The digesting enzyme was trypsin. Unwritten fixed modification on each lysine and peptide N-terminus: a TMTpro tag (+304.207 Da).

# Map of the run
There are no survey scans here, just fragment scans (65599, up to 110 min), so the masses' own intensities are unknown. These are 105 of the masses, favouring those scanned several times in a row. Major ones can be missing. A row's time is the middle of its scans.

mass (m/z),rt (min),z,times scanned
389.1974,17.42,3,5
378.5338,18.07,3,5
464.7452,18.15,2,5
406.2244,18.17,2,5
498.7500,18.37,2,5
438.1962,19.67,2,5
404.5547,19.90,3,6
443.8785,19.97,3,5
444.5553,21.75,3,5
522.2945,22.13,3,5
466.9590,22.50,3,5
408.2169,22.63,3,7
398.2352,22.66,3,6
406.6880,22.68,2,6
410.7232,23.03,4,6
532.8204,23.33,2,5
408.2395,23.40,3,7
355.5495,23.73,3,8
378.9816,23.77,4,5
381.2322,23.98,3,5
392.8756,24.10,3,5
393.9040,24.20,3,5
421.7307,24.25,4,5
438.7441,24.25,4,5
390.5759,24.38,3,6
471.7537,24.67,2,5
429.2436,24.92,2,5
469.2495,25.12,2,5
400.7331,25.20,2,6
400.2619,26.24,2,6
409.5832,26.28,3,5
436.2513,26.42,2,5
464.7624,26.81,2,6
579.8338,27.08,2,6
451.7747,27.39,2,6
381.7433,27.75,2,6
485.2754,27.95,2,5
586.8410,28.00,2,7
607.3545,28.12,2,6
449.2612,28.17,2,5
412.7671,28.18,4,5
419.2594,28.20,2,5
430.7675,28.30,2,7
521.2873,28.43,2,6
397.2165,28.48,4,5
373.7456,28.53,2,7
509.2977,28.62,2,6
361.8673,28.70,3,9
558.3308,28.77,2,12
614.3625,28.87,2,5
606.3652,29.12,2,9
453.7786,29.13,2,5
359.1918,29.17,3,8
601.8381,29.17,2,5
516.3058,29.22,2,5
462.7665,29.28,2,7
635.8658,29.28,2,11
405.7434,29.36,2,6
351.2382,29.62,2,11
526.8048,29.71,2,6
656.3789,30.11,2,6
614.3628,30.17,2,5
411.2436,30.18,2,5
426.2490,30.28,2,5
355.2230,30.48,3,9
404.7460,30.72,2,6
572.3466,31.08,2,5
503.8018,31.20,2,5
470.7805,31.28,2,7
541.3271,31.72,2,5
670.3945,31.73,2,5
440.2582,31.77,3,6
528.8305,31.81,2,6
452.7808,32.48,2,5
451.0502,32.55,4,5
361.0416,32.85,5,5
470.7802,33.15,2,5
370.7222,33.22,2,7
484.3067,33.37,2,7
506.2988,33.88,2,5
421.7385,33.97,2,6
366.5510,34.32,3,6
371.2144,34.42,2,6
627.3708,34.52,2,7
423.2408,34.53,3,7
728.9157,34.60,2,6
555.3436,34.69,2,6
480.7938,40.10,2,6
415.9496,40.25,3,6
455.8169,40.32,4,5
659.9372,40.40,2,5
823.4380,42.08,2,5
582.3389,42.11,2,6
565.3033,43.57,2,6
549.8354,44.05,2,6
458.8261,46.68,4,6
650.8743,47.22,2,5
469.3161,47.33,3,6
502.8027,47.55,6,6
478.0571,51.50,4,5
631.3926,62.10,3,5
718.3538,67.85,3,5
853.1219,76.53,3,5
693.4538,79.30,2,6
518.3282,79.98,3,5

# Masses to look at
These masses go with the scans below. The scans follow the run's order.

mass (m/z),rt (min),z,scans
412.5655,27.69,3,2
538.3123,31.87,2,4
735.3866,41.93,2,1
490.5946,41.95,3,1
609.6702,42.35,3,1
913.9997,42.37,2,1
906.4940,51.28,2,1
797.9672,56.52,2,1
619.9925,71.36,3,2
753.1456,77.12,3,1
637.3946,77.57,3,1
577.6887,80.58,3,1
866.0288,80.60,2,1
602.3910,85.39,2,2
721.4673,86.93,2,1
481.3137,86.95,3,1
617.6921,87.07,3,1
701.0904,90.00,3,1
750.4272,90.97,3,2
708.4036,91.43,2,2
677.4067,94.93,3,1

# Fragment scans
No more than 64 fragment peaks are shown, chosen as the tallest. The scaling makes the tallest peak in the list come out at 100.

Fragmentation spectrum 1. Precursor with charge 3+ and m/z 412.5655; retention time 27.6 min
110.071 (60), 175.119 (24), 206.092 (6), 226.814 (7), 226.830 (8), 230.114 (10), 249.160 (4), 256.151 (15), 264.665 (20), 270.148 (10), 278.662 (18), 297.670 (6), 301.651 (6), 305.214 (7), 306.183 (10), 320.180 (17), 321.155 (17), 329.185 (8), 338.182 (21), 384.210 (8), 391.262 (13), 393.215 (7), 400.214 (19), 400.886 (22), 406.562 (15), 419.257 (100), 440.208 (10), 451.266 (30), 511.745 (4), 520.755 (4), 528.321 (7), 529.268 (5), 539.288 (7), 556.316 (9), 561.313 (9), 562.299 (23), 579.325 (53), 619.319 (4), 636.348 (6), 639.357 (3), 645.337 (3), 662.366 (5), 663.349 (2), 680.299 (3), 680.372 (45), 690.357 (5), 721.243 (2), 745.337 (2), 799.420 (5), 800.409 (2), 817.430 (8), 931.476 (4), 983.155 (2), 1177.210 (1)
Annotation: {"175.12": "y1", "338.18": "y2", "451.27": "y3", "579.33": "y4", "680.37": "y5", "817.43": "y6", "419.26": "b1", "556.32": "b2", "278.66": "b2^2", "329.19": "b3^2", "393.22": "b4^2", "321.16": "y2-NH3", "561.31": "y4-H2O", "562.30": "y4-NH3", "662.37": "y5-H2O", "663.35": "y5-NH3", "799.42": "y6-H2O", "800.41": "y6-NH3", "400.21": "y6-H2O^2", "539.29": "b2-NH3", "270.15": "b2-NH3^2", "639.36": "b3-H2O", "320.18": "b3-H2O^2", "384.21": "b4-H2O^2", "391.26": "a1", "528.32": "a2", "406.56": "prec-H2O^3", "230.11": "internal TQ", "110.07": "imm H", "305.21": "intact tag"}
Leading candidate: NHTQIYR
Assignment confidence: 0.99

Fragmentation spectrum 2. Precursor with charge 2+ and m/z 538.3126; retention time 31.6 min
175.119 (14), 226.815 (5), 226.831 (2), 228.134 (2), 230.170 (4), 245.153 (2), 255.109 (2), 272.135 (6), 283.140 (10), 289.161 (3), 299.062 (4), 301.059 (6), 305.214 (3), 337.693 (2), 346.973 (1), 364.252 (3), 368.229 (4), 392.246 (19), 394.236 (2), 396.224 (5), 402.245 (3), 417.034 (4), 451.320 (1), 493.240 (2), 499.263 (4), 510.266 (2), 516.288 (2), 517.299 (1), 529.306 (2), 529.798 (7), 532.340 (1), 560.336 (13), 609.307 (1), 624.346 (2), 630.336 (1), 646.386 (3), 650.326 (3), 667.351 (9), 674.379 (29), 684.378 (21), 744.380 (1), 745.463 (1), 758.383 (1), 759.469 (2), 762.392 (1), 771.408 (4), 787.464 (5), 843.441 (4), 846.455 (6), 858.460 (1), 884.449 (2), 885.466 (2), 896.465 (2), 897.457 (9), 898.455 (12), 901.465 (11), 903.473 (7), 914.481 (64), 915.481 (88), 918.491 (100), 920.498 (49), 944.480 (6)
Annotation: {"175.12": "y1", "289.16": "y2", "402.25": "y3", "516.29": "y4", "684.38": "y6", "392.25": "b1", "560.34": "b3", "674.38": "b4", "787.46": "b5", "272.14": "y2-NH3", "499.26": "y4-NH3", "667.35": "y6-NH3", "364.25": "a1", "532.34": "a3", "646.39": "a4", "759.47": "a5", "529.31": "prec-H2O^2", "529.80": "prec-NH3^2", "283.14": "internal PAN", "396.22": "internal PANI", "510.27": "internal PANIN", "305.21": "intact tag"}
Leading candidate: SPANINR
Assignment confidence: 0.80

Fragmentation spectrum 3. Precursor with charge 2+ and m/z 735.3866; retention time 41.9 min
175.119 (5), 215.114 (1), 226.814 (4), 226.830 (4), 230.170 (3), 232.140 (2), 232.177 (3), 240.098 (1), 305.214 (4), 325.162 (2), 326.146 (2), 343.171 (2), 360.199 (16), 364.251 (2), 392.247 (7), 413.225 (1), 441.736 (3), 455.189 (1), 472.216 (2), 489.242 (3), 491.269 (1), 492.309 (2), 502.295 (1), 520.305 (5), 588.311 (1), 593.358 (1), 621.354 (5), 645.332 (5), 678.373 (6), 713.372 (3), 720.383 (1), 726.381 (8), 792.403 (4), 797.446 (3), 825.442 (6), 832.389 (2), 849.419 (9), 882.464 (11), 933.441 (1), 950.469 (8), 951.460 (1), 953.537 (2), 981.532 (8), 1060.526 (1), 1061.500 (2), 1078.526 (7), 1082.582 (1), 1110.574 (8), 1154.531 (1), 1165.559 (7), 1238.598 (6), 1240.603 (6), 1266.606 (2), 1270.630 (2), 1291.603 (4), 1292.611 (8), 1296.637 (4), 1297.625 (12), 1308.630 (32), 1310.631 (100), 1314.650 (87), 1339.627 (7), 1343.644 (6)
Annotation: {"175.12": "y1", "232.14": "y2", "360.20": "y3", "489.24": "y4", "588.31": "y5", "645.33": "y6", "792.40": "y7", "849.42": "y8", "950.47": "y9", "1078.53": "y10", "392.25": "b1", "520.31": "b2", "621.35": "b3", "678.37": "b4", "825.44": "b5", "882.46": "b6", "981.53": "b7", "1110.57": "b8", "215.11": "y2-NH3", "343.17": "y3-NH3", "472.22": "y4-NH3", "832.39": "y8-NH3", "933.44": "y9-NH3", "1060.53": "y10-H2O", "1061.50": "y10-NH3", "502.30": "b2-H2O", "364.25": "a1", "492.31": "a2", "593.36": "a3", "797.45": "a5", "953.54": "a7", "1082.58": "a8", "726.38": "prec-H2O^2", "305.21": "intact tag"}
Leading candidate: SQTGFGVEQGR
Assignment confidence: 0.99

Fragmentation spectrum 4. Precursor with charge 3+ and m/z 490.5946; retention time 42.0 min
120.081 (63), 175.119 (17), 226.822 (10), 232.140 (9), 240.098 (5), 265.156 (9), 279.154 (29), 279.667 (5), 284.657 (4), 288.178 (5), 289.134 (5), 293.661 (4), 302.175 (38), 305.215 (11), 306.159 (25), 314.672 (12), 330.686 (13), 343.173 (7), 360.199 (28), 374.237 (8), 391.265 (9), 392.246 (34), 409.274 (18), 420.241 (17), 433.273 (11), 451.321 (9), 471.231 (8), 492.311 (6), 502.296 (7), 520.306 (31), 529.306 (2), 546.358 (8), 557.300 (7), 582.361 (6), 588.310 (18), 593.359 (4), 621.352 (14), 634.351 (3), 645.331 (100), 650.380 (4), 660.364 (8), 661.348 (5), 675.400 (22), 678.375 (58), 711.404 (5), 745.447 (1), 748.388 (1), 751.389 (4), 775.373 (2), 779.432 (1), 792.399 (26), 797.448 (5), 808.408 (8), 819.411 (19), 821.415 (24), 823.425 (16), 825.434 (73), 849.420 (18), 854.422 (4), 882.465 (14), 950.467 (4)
The same neutral mass as scan 3, in a different charge state and at about the same time. Shared peaks include scan 3's y1, y2, y3, y5, y6, y7, y8 and y9.
Annotation: {"175.12": "y1", "232.14": "y2", "360.20": "y3", "588.31": "y5", "645.33": "y6", "792.40": "y7", "849.42": "y8", "950.47": "y9", "392.25": "b1", "520.31": "b2", "621.35": "b3", "678.38": "b4", "882.47": "b6", "343.17": "y3-NH3", "471.23": "y4-H2O", "775.37": "y7-NH3", "502.30": "b2-H2O", "660.36": "b4-H2O", "661.35": "b4-NH3", "808.41": "b5-NH3", "492.31": "a2", "593.36": "a3", "650.38": "a4", "120.08": "imm F", "305.22": "intact tag"}
Leading candidate: SQTGFGVEQGR
Assignment confidence: 0.99

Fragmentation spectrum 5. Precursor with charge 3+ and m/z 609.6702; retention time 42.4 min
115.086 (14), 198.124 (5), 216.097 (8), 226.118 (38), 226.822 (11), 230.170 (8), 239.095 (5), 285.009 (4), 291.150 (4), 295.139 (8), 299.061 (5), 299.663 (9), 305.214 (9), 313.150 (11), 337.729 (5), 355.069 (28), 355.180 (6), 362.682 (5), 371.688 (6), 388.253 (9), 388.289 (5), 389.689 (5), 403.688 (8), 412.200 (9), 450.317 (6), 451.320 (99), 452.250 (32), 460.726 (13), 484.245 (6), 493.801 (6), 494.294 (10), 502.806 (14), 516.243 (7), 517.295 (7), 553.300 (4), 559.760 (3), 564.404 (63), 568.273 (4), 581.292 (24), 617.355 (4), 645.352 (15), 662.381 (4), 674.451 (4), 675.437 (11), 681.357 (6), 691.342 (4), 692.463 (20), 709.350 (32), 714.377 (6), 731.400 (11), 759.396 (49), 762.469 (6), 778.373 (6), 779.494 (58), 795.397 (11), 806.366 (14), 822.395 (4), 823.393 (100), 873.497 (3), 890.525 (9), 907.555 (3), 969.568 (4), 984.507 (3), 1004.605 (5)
Annotation: {"451.32": "y1", "564.40": "y2", "692.46": "y3", "779.49": "y4", "907.56": "y5", "1004.61": "y6", "502.81": "y6^2", "452.25": "b1", "581.29": "b2", "709.35": "b3", "823.39": "b4", "674.45": "y3-H2O", "675.44": "y3-NH3", "762.47": "y4-NH3", "890.53": "y5-NH3", "493.80": "y6-H2O^2", "494.29": "y6-NH3^2", "517.30": "b2-CH4SO", "645.35": "b3-CH4SO", "691.34": "b3-H2O", "759.40": "b4-CH4SO", "806.37": "b4-NH3", "984.51": "b6-CH4SO", "553.30": "a2", "681.36": "a3", "795.40": "a4", "198.12": "internal PQ-CO", "216.10": "internal QS", "226.12": "internal PQ", "295.14": "internal PQS-H2O", "313.15": "internal PQS", "305.21": "intact tag"}
Leading candidate: M[Oxidation]EQNPQSQLK
Assignment confidence: 0.99

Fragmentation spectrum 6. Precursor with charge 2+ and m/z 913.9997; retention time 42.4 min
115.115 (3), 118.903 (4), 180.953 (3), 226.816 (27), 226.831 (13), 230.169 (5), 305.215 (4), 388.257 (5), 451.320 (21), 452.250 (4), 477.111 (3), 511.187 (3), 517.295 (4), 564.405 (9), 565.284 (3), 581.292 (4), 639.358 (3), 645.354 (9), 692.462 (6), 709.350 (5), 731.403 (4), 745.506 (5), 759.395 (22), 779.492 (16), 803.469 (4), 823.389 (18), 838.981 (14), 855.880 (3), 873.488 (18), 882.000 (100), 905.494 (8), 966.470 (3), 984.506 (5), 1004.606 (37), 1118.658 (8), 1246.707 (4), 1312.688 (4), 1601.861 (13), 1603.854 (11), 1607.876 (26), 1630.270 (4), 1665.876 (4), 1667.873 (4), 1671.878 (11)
The same neutral mass as scan 5, in a different charge state and at about the same time. Shared peaks include that scan's b2, b3, b4, y1, y2, y3, y4 and y6.
Annotation: {"451.32": "y1", "564.41": "y2", "692.46": "y3", "779.49": "y4", "1004.61": "y6", "1118.66": "y7", "1246.71": "y8", "452.25": "b1", "581.29": "b2", "709.35": "b3", "823.39": "b4", "517.30": "b2-CH4SO", "645.35": "b3-CH4SO", "759.40": "b4-CH4SO", "984.51": "b6-CH4SO", "1312.69": "b9-CH4SO", "882.00": "prec-CH4SO^2", "905.49": "prec-NH3^2", "305.22": "intact tag"}
Leading candidate: M[Oxidation]EQNPQSQLK
Assignment confidence: 0.99

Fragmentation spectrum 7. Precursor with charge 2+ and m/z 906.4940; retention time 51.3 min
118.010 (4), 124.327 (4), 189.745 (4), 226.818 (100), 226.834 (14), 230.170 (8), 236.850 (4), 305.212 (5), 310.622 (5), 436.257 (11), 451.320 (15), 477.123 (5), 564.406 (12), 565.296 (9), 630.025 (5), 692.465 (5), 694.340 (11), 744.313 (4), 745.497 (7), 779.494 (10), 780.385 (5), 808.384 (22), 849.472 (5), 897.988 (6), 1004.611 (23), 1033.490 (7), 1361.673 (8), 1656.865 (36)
Compared with scan 6, the neutral mass is about 15.01 Da lighter. The peaks in common include scan 6's y1, y2, y3, y4 and y6. Moved by the same mass: that scan's b3 to 694.34, b4 to 808.38.
Annotation: {"451.32": "y1", "564.41": "y2", "692.47": "y3", "779.49": "y4", "1004.61": "y6", "436.26": "b1", "565.30": "b2", "694.34": "b3", "808.38": "b4", "1033.49": "b6", "1361.67": "b9", "780.39": "a4", "897.99": "prec-NH3^2", "305.21": "intact tag"}
Leading candidate: MEQ[Deamidated]NPQSQLK
Assignment confidence: 0.95

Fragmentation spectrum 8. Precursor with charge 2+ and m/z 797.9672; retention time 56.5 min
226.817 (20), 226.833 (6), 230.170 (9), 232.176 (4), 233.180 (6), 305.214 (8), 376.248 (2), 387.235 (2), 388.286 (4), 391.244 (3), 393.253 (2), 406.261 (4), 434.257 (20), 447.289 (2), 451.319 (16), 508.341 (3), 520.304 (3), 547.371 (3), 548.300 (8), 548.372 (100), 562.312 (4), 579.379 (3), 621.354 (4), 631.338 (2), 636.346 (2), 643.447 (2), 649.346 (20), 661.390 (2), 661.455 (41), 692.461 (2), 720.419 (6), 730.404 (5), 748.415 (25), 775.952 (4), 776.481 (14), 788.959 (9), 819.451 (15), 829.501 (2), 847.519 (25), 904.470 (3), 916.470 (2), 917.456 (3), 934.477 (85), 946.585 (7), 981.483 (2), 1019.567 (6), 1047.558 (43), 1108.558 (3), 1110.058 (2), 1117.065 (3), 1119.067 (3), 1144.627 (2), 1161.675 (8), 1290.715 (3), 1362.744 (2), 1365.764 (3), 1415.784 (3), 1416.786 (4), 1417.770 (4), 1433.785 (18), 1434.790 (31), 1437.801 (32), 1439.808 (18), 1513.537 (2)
Annotation: {"451.32": "y1", "548.37": "y2", "661.46": "y3", "776.48": "y4", "847.52": "y5", "946.59": "y6", "1161.68": "y8", "434.26": "b1", "548.30": "b2", "649.35": "b3", "748.42": "b4", "819.45": "b5", "934.48": "b6", "1047.56": "b7", "643.45": "y3-H2O", "829.50": "y5-H2O", "631.34": "b3-H2O", "730.40": "b4-H2O", "916.47": "b6-H2O", "917.46": "b6-NH3", "406.26": "a1", "520.30": "a2", "621.35": "a3", "720.42": "a4", "1019.57": "a7", "788.96": "prec-H2O^2", "305.21": "intact tag"}
Leading candidate: ENTVADLPK
Assignment confidence: 0.99
Probable second peptide in the scan: AADVGADIAGK [z=2] - b2 447.29, y2 508.34, b3 562.31, y3 579.38, y4 692.46, b7 904.47

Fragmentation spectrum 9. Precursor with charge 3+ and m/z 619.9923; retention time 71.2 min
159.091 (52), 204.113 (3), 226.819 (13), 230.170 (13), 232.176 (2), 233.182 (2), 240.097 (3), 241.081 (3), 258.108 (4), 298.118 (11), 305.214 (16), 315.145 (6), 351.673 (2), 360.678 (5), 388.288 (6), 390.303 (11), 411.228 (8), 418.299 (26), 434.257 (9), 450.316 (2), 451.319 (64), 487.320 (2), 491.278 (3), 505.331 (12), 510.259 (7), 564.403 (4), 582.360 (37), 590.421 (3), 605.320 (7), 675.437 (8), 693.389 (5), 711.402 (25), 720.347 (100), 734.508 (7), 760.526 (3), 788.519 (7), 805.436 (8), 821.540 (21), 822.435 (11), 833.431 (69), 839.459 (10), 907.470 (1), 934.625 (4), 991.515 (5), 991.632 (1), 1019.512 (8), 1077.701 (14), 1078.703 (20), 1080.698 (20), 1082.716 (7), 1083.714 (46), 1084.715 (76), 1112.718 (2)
Annotation: {"451.32": "y1", "582.36": "y2", "711.40": "y3", "839.46": "y4", "434.26": "b1", "491.28": "b2", "605.32": "b3", "720.35": "b4", "833.43": "b5", "1019.51": "b6", "693.39": "y3-H2O", "822.44": "y4-NH3", "411.23": "y4-H2O^2", "805.44": "a5", "991.52": "a6", "240.10": "internal QE-H2O", "258.11": "internal QE", "315.15": "internal WQ", "159.09": "imm W", "305.21": "intact tag"}
Leading candidate: EGNDLWQEMK
Assignment confidence: 0.99

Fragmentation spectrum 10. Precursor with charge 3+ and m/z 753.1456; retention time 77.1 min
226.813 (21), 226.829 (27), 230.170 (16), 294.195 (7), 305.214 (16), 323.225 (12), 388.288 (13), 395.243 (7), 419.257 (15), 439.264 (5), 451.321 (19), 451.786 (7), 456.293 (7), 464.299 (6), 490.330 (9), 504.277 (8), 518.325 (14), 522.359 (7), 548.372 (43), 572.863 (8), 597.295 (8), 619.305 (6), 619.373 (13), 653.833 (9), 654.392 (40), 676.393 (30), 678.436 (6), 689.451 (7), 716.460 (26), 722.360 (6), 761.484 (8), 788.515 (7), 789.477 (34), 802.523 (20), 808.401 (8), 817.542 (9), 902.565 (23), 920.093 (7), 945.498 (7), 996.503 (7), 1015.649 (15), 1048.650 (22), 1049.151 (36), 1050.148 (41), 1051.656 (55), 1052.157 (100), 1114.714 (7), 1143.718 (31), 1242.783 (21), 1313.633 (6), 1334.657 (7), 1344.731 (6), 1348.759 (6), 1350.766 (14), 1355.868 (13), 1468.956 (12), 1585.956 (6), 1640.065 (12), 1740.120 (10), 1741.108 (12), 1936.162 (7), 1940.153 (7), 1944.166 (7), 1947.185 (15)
Annotation: {"456.29": "y4", "654.39": "y6", "1143.72": "y8", "1242.78": "y9", "1355.87": "y10", "678.44": "y10^2", "1468.96": "y11", "1740.12": "y14", "920.09": "y15^2", "419.26": "b1", "518.33": "b2", "619.37": "b3", "676.39": "b4", "789.48": "b5", "902.57": "b6", "1015.65": "b7", "1114.71": "b8", "802.52": "b10^2", "439.26": "y4-NH3", "490.33": "a2", "761.48": "a5", "305.21": "intact tag"}
Leading candidate: NVTGILIVGKPTPALR
Assignment confidence: 0.99

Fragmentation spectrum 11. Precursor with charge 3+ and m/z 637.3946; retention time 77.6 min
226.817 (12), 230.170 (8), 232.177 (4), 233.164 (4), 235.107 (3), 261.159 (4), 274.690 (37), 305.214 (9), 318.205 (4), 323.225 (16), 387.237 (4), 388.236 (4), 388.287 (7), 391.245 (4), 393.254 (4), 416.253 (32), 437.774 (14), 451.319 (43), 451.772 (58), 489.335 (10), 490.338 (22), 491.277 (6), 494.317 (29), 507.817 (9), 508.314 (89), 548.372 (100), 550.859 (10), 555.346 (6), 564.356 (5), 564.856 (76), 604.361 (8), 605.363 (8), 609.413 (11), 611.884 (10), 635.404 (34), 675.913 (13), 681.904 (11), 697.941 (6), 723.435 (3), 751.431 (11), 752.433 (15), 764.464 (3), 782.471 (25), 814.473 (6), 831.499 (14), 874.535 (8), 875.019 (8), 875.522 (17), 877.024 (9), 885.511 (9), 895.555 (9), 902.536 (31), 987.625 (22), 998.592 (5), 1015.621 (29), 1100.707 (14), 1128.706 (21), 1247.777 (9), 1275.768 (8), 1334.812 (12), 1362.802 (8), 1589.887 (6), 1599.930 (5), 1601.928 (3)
Annotation: {"451.32": "y1", "548.37": "y2", "274.69": "y2^2", "635.40": "y3", "318.21": "y3^2", "782.47": "y4", "895.56": "y5", "831.50": "b5", "416.25": "b5^2", "902.54": "b6", "451.77": "b6^2", "1015.62": "b7", "508.31": "b7^2", "1128.71": "b8", "564.86": "b8^2", "1275.77": "b9", "1362.80": "b10", "681.90": "b10^2", "764.46": "y4-H2O", "814.47": "b5-NH3", "885.51": "b6-NH3", "998.59": "b7-NH3", "490.34": "a2", "874.54": "a6", "987.63": "a7", "1100.71": "a8", "1247.78": "a9", "1334.81": "a10", "233.16": "internal LF-CO", "235.11": "internal FS", "261.16": "internal LF", "305.21": "intact tag"}
Leading candidate: RGLAEAILFSPK
Assignment confidence: 0.99

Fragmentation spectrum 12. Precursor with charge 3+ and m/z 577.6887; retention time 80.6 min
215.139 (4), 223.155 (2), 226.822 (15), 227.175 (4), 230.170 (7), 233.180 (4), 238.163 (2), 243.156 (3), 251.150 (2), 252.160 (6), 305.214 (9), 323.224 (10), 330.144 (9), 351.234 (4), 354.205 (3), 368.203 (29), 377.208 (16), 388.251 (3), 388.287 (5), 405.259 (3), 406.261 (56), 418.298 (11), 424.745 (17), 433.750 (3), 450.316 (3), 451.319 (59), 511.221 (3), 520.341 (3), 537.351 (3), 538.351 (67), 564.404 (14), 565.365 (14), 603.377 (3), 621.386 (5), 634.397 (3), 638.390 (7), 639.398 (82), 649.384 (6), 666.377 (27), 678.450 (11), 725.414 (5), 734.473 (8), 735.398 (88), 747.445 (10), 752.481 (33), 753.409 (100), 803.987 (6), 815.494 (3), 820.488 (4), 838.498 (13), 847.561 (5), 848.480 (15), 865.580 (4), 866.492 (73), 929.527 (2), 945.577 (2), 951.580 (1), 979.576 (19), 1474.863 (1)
Annotation: {"451.32": "y1", "538.35": "y2", "639.40": "y3", "752.48": "y4", "406.26": "b1", "666.38": "b3", "753.41": "b4", "866.49": "b5", "979.58": "b6", "520.34": "y2-H2O", "621.39": "y3-H2O", "734.47": "y4-H2O", "847.56": "y5-H2O", "735.40": "b4-H2O", "848.48": "b5-H2O", "725.41": "a4", "838.50": "a5", "951.58": "a6", "215.14": "internal LT", "227.18": "internal IL", "305.21": "intact tag"}
Leading candidate: TPYSILLTSK
Assignment confidence: 0.99

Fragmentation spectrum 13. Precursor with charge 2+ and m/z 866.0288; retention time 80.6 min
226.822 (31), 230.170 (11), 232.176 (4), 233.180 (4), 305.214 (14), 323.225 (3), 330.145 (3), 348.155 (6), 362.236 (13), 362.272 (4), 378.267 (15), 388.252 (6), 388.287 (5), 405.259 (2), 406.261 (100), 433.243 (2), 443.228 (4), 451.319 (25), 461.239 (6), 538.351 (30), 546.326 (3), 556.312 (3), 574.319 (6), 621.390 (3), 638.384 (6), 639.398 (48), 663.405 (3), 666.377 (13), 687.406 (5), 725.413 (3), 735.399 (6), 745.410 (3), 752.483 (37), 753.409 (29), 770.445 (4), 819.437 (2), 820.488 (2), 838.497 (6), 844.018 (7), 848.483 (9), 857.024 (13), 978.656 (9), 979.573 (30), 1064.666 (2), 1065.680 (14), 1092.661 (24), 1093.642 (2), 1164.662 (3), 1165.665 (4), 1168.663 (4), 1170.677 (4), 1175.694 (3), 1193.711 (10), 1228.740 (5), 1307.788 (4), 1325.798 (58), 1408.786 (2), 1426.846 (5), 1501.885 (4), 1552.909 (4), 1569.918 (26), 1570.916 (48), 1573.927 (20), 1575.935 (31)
The same neutral mass as scan 12, in a different charge state and at about the same time. Recurring here: scan 12's b1, b3, b4, b6, y1, y2, y3 and y4.
Annotation: {"451.32": "y1", "538.35": "y2", "639.40": "y3", "752.48": "y4", "978.66": "y6", "1065.68": "y7", "1228.74": "y8", "1325.80": "y9", "663.41": "y9^2", "406.26": "b1", "666.38": "b3", "753.41": "b4", "979.57": "b6", "1092.66": "b7", "1193.71": "b8", "621.39": "y3-H2O", "1307.79": "y9-H2O", "735.40": "b4-H2O", "848.48": "b5-H2O", "1175.69": "b8-H2O", "378.27": "a1", "638.38": "a3", "725.41": "a4", "1064.67": "a7", "857.02": "prec-H2O^2", "330.15": "internal PYS-H2O", "348.16": "internal PYS", "461.24": "internal PYSI", "574.32": "internal PYSIL", "687.41": "internal PYSILL", "305.21": "intact tag"}
Leading candidate: TPYSILLTSK
Assignment confidence: 0.99

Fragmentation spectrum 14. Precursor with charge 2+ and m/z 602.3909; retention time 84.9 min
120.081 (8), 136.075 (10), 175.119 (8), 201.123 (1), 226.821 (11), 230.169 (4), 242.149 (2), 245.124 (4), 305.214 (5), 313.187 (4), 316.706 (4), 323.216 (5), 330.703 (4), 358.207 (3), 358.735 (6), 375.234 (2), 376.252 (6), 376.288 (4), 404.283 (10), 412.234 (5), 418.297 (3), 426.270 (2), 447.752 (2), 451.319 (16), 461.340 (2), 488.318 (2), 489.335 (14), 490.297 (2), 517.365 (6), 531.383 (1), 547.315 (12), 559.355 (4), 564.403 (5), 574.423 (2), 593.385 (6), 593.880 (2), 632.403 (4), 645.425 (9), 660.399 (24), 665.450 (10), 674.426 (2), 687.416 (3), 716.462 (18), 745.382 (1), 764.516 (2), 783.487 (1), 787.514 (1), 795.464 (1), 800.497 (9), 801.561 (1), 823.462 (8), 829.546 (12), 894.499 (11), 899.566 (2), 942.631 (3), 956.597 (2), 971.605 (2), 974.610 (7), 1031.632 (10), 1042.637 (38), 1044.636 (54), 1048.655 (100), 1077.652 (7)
Annotation: {"175.12": "y1", "375.23": "y3", "488.32": "y4", "559.36": "y5", "687.42": "y6", "800.50": "y7", "404.28": "b1", "517.37": "b2", "645.43": "b3", "716.46": "b4", "829.55": "b5", "942.63": "b6", "245.12": "y2-NH3", "358.21": "y3-NH3", "376.29": "a1", "593.39": "prec-H2O^2", "593.88": "prec-NH3^2", "313.19": "internal LQA", "426.27": "internal LQAL", "305.21": "intact tag"}
Leading candidate: VLQALLSR
Assignment confidence: 0.99

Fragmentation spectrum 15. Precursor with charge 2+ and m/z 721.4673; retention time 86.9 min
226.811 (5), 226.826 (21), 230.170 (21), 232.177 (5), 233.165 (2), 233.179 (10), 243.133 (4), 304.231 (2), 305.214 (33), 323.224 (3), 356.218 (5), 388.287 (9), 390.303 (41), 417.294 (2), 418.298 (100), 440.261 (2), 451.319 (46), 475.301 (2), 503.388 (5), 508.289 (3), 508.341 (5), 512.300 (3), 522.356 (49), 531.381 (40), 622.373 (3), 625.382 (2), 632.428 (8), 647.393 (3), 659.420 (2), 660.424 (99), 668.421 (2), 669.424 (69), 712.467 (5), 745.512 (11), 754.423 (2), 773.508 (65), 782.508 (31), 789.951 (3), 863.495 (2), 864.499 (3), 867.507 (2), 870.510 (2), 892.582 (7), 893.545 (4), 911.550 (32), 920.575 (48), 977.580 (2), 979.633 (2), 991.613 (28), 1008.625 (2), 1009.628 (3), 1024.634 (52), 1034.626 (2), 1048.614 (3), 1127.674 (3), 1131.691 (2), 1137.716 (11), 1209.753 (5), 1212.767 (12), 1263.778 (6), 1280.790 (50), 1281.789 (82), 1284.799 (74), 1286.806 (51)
Annotation: {"451.32": "y1", "522.36": "y2", "669.42": "y3", "782.51": "y4", "911.55": "y5", "1024.63": "y6", "418.30": "b1", "531.38": "b2", "660.42": "b3", "773.51": "b4", "920.58": "b5", "991.61": "b6", "893.55": "y5-H2O", "390.30": "a1", "503.39": "a2", "632.43": "a3", "745.51": "a4", "892.58": "a5", "712.47": "prec-H2O^2", "243.13": "internal IE", "356.22": "internal IEI", "305.21": "intact tag"}
Leading candidate: IIEIFAK
Assignment confidence: 0.99

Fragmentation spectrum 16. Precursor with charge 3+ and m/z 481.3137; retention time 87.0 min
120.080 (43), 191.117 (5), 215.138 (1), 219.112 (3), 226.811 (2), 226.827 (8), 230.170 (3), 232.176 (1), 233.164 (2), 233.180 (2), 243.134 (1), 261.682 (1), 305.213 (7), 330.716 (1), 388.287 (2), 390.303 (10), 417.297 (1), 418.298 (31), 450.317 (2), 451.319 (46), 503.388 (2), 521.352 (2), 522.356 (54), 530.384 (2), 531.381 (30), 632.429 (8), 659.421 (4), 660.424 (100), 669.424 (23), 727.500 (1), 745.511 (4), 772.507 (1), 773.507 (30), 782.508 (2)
Same neutral mass as scan 15, at another charge and at about the same time. Recurring here: that scan's b1, b2, b3, b4, y1, y2, y3 and y4.
Annotation: {"451.32": "y1", "522.36": "y2", "261.68": "y2^2", "669.42": "y3", "782.51": "y4", "418.30": "b1", "531.38": "b2", "660.42": "b3", "773.51": "b4", "390.30": "a1", "503.39": "a2", "632.43": "a3", "745.51": "a4", "191.12": "internal FA-CO", "215.14": "internal IE-CO", "219.11": "internal FA", "243.13": "internal IE", "120.08": "imm F", "305.21": "intact tag"}
Leading candidate: IIEIFAK
Assignment confidence: 0.99

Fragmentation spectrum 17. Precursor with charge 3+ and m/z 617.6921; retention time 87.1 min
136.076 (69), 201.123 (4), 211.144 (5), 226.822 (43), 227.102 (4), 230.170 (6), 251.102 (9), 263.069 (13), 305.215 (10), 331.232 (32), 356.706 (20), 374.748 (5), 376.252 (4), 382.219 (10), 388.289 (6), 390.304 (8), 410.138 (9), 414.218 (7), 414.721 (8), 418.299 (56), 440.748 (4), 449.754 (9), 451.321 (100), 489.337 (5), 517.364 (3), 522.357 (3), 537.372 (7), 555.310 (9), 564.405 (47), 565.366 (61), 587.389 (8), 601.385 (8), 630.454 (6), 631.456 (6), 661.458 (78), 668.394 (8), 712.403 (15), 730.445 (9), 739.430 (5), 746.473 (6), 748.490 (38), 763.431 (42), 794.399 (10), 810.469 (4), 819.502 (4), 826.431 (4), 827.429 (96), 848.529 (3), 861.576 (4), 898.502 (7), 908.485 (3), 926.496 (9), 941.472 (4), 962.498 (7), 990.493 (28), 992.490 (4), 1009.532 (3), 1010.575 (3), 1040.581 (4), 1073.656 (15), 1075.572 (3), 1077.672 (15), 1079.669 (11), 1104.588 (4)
Annotation: {"451.32": "y1", "564.41": "y2", "661.46": "y3", "331.23": "y3^2", "748.49": "y4", "374.75": "y4^2", "861.58": "y5", "418.30": "b1", "565.37": "b2", "712.40": "b3", "827.43": "b4", "990.49": "b5", "763.43": "b4-CH4SO", "926.50": "b5-CH4SO", "390.30": "a1", "537.37": "a2", "962.50": "a5", "201.12": "internal LS", "211.14": "internal PL", "263.07": "internal M[Oxidation]D", "410.14": "internal FM[Oxidation]D", "136.08": "imm Y", "305.22": "intact tag"}
Leading candidate: LFM[Oxidation]DYLSPLK
Assignment confidence: 0.99

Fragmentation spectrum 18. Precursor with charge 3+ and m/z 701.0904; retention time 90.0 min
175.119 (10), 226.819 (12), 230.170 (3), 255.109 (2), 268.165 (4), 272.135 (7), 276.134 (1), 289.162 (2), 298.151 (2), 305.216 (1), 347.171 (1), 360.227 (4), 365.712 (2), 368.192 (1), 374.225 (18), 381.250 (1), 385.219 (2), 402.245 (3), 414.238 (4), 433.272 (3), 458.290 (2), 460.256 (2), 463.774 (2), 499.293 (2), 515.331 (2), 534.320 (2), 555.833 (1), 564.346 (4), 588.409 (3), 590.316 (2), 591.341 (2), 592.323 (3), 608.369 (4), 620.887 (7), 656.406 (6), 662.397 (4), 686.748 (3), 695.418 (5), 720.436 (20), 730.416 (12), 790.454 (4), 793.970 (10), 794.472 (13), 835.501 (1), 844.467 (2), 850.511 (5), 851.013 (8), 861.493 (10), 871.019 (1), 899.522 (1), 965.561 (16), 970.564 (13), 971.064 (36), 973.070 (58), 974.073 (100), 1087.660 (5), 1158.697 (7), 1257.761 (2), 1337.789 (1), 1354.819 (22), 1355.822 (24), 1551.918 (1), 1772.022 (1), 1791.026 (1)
Annotation: {"175.12": "y1", "289.16": "y2", "402.25": "y3", "515.33": "y4", "662.40": "y5", "790.45": "y6", "861.49": "y7", "1087.66": "y9", "1158.70": "y10", "1257.76": "y11", "1354.82": "y12", "433.27": "b2", "534.32": "b3", "591.34": "b4", "374.23": "b5^2", "564.35": "b9^2", "620.89": "b10^2", "656.41": "b11^2", "720.44": "b12^2", "793.97": "b13^2", "850.51": "b14^2", "272.14": "y2-NH3", "385.22": "y3-NH3", "844.47": "y7-NH3", "1337.79": "y12-NH3", "730.42": "b5-NH3", "365.71": "b5-NH3^2", "414.24": "b6-NH3^2", "463.77": "b7-NH3^2", "499.29": "b8-NH3^2", "555.83": "b9-NH3^2", "695.42": "prec-NH3^3", "268.17": "internal PVA", "347.17": "internal AQF", "381.25": "internal PVAL", "460.26": "internal LAQF", "305.22": "intact tag", "794.47": "b13^2 M+1", "851.01": "b14^2 M+1", "1355.82": "y12 M+1"}
Leading candidate: GATGRPVALLAQFLLNR
Assignment confidence: 0.99

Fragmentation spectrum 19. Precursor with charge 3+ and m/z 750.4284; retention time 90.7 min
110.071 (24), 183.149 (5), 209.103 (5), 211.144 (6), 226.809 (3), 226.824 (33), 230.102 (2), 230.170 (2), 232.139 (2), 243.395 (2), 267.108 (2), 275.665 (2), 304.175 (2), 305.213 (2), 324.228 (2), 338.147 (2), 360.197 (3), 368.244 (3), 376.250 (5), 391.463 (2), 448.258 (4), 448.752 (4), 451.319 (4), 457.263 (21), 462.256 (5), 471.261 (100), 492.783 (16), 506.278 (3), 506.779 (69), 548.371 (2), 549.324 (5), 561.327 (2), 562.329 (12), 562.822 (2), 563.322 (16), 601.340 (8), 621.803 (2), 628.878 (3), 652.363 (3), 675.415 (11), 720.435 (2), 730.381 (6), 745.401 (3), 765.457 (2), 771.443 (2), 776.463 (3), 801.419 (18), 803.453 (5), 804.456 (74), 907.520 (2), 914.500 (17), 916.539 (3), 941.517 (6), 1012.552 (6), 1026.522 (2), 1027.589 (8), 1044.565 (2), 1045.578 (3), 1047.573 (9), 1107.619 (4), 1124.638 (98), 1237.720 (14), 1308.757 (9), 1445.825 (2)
Annotation: {"232.14": "y2", "360.20": "y3", "601.34": "y5", "730.38": "y6", "801.42": "y7", "914.50": "y8", "1027.59": "y9", "1124.64": "y10", "562.82": "y10^2", "1237.72": "y11", "1308.76": "y12", "1445.83": "y13", "376.25": "b1", "562.33": "b2", "675.42": "b3", "804.46": "b4", "941.52": "b5", "471.26": "b5^2", "1012.55": "b6", "506.78": "b6^2", "563.32": "b7^2", "448.75": "y8-H2O^2", "462.26": "b5-H2O^2", "1107.62": "b7-H2O", "776.46": "a4", "183.15": "internal LP-CO", "209.10": "internal HA", "211.14": "internal LP", "267.11": "internal EH", "324.23": "internal LPL", "338.15": "internal EHA", "652.36": "internal PLIAEQ", "110.07": "imm H", "305.21": "intact tag"}
Leading candidate: AWLEHALPLIAEQLQGR
Assignment confidence: 0.99

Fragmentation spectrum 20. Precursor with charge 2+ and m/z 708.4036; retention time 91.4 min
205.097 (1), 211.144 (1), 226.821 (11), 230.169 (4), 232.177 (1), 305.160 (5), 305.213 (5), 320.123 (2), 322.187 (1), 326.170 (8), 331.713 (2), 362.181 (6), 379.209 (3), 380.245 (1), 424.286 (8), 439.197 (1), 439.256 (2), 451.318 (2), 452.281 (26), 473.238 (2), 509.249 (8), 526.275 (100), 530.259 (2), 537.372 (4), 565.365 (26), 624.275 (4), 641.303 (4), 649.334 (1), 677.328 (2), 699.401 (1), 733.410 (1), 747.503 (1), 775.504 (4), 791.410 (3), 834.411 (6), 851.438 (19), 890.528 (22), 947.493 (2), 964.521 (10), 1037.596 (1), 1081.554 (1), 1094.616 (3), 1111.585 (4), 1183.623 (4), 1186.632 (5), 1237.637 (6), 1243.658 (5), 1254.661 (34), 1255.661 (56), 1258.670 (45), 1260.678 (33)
Annotation: {"322.19": "y2", "379.21": "y3", "526.28": "y4", "641.30": "y5", "851.44": "y7", "964.52": "y8", "452.28": "b1", "565.37": "b2", "775.50": "b4", "890.53": "b5", "1037.60": "b6", "1094.62": "b7", "305.16": "y2-NH3", "362.18": "y3-NH3", "509.25": "y4-NH3", "624.28": "y5-NH3", "834.41": "y7-NH3", "947.49": "y8-NH3", "424.29": "a1", "537.37": "a2", "747.50": "a4", "699.40": "prec-H2O^2", "205.10": "internal FG", "211.14": "internal LP", "320.12": "internal DFG", "326.17": "internal PID", "439.26": "internal LPID", "473.24": "internal PIDF", "530.26": "internal PIDFG", "677.33": "internal PIDFGF", "305.21": "intact tag"}
Leading candidate: FLPIDFGFR
Assignment confidence: 0.99

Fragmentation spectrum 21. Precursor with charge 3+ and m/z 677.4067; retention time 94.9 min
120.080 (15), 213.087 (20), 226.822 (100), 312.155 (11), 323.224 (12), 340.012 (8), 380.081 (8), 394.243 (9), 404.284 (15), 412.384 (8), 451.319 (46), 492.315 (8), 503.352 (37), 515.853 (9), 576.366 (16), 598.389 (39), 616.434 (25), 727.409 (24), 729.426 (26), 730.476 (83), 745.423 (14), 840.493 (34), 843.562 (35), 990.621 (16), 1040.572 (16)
Annotation: {"451.32": "y1", "598.39": "y2", "729.43": "y3", "1040.57": "y6", "404.28": "b1", "503.35": "b2", "616.43": "b3", "730.48": "b4", "843.56": "b5", "990.62": "b6", "213.09": "internal PD", "312.16": "internal PDV", "120.08": "imm F"}
Leading candidate: VVLNIFPDVMFK
Assignment confidence: 0.99

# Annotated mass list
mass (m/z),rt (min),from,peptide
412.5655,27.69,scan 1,NHTQIYR
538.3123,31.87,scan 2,SPANINR (uncertain)
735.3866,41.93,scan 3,SQTGFGVEQGR
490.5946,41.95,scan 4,SQTGFGVEQGR
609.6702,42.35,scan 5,M[Oxidation]EQNPQSQLK
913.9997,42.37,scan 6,M[Oxidation]EQNPQSQLK
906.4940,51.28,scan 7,MEQ[Deamidated]NPQSQLK
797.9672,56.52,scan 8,ENTVADLPK
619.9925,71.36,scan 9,EGNDLWQEMK
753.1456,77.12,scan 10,NVTGILIVGKPTPALR
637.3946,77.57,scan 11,RGLAEAILFSPK
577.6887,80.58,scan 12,TPYSILLTSK
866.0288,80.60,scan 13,TPYSILLTSK
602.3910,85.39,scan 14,VLQALLSR
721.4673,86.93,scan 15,IIEIFAK
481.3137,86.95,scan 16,IIEIFAK
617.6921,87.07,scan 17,LFM[Oxidation]DYLSPLK
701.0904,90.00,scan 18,GATGRPVALLAQFLLNR
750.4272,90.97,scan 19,AWLEHALPLIAEQLQGR
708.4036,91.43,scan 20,FLPIDFGFR
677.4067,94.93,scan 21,VVLNIFPDVMFK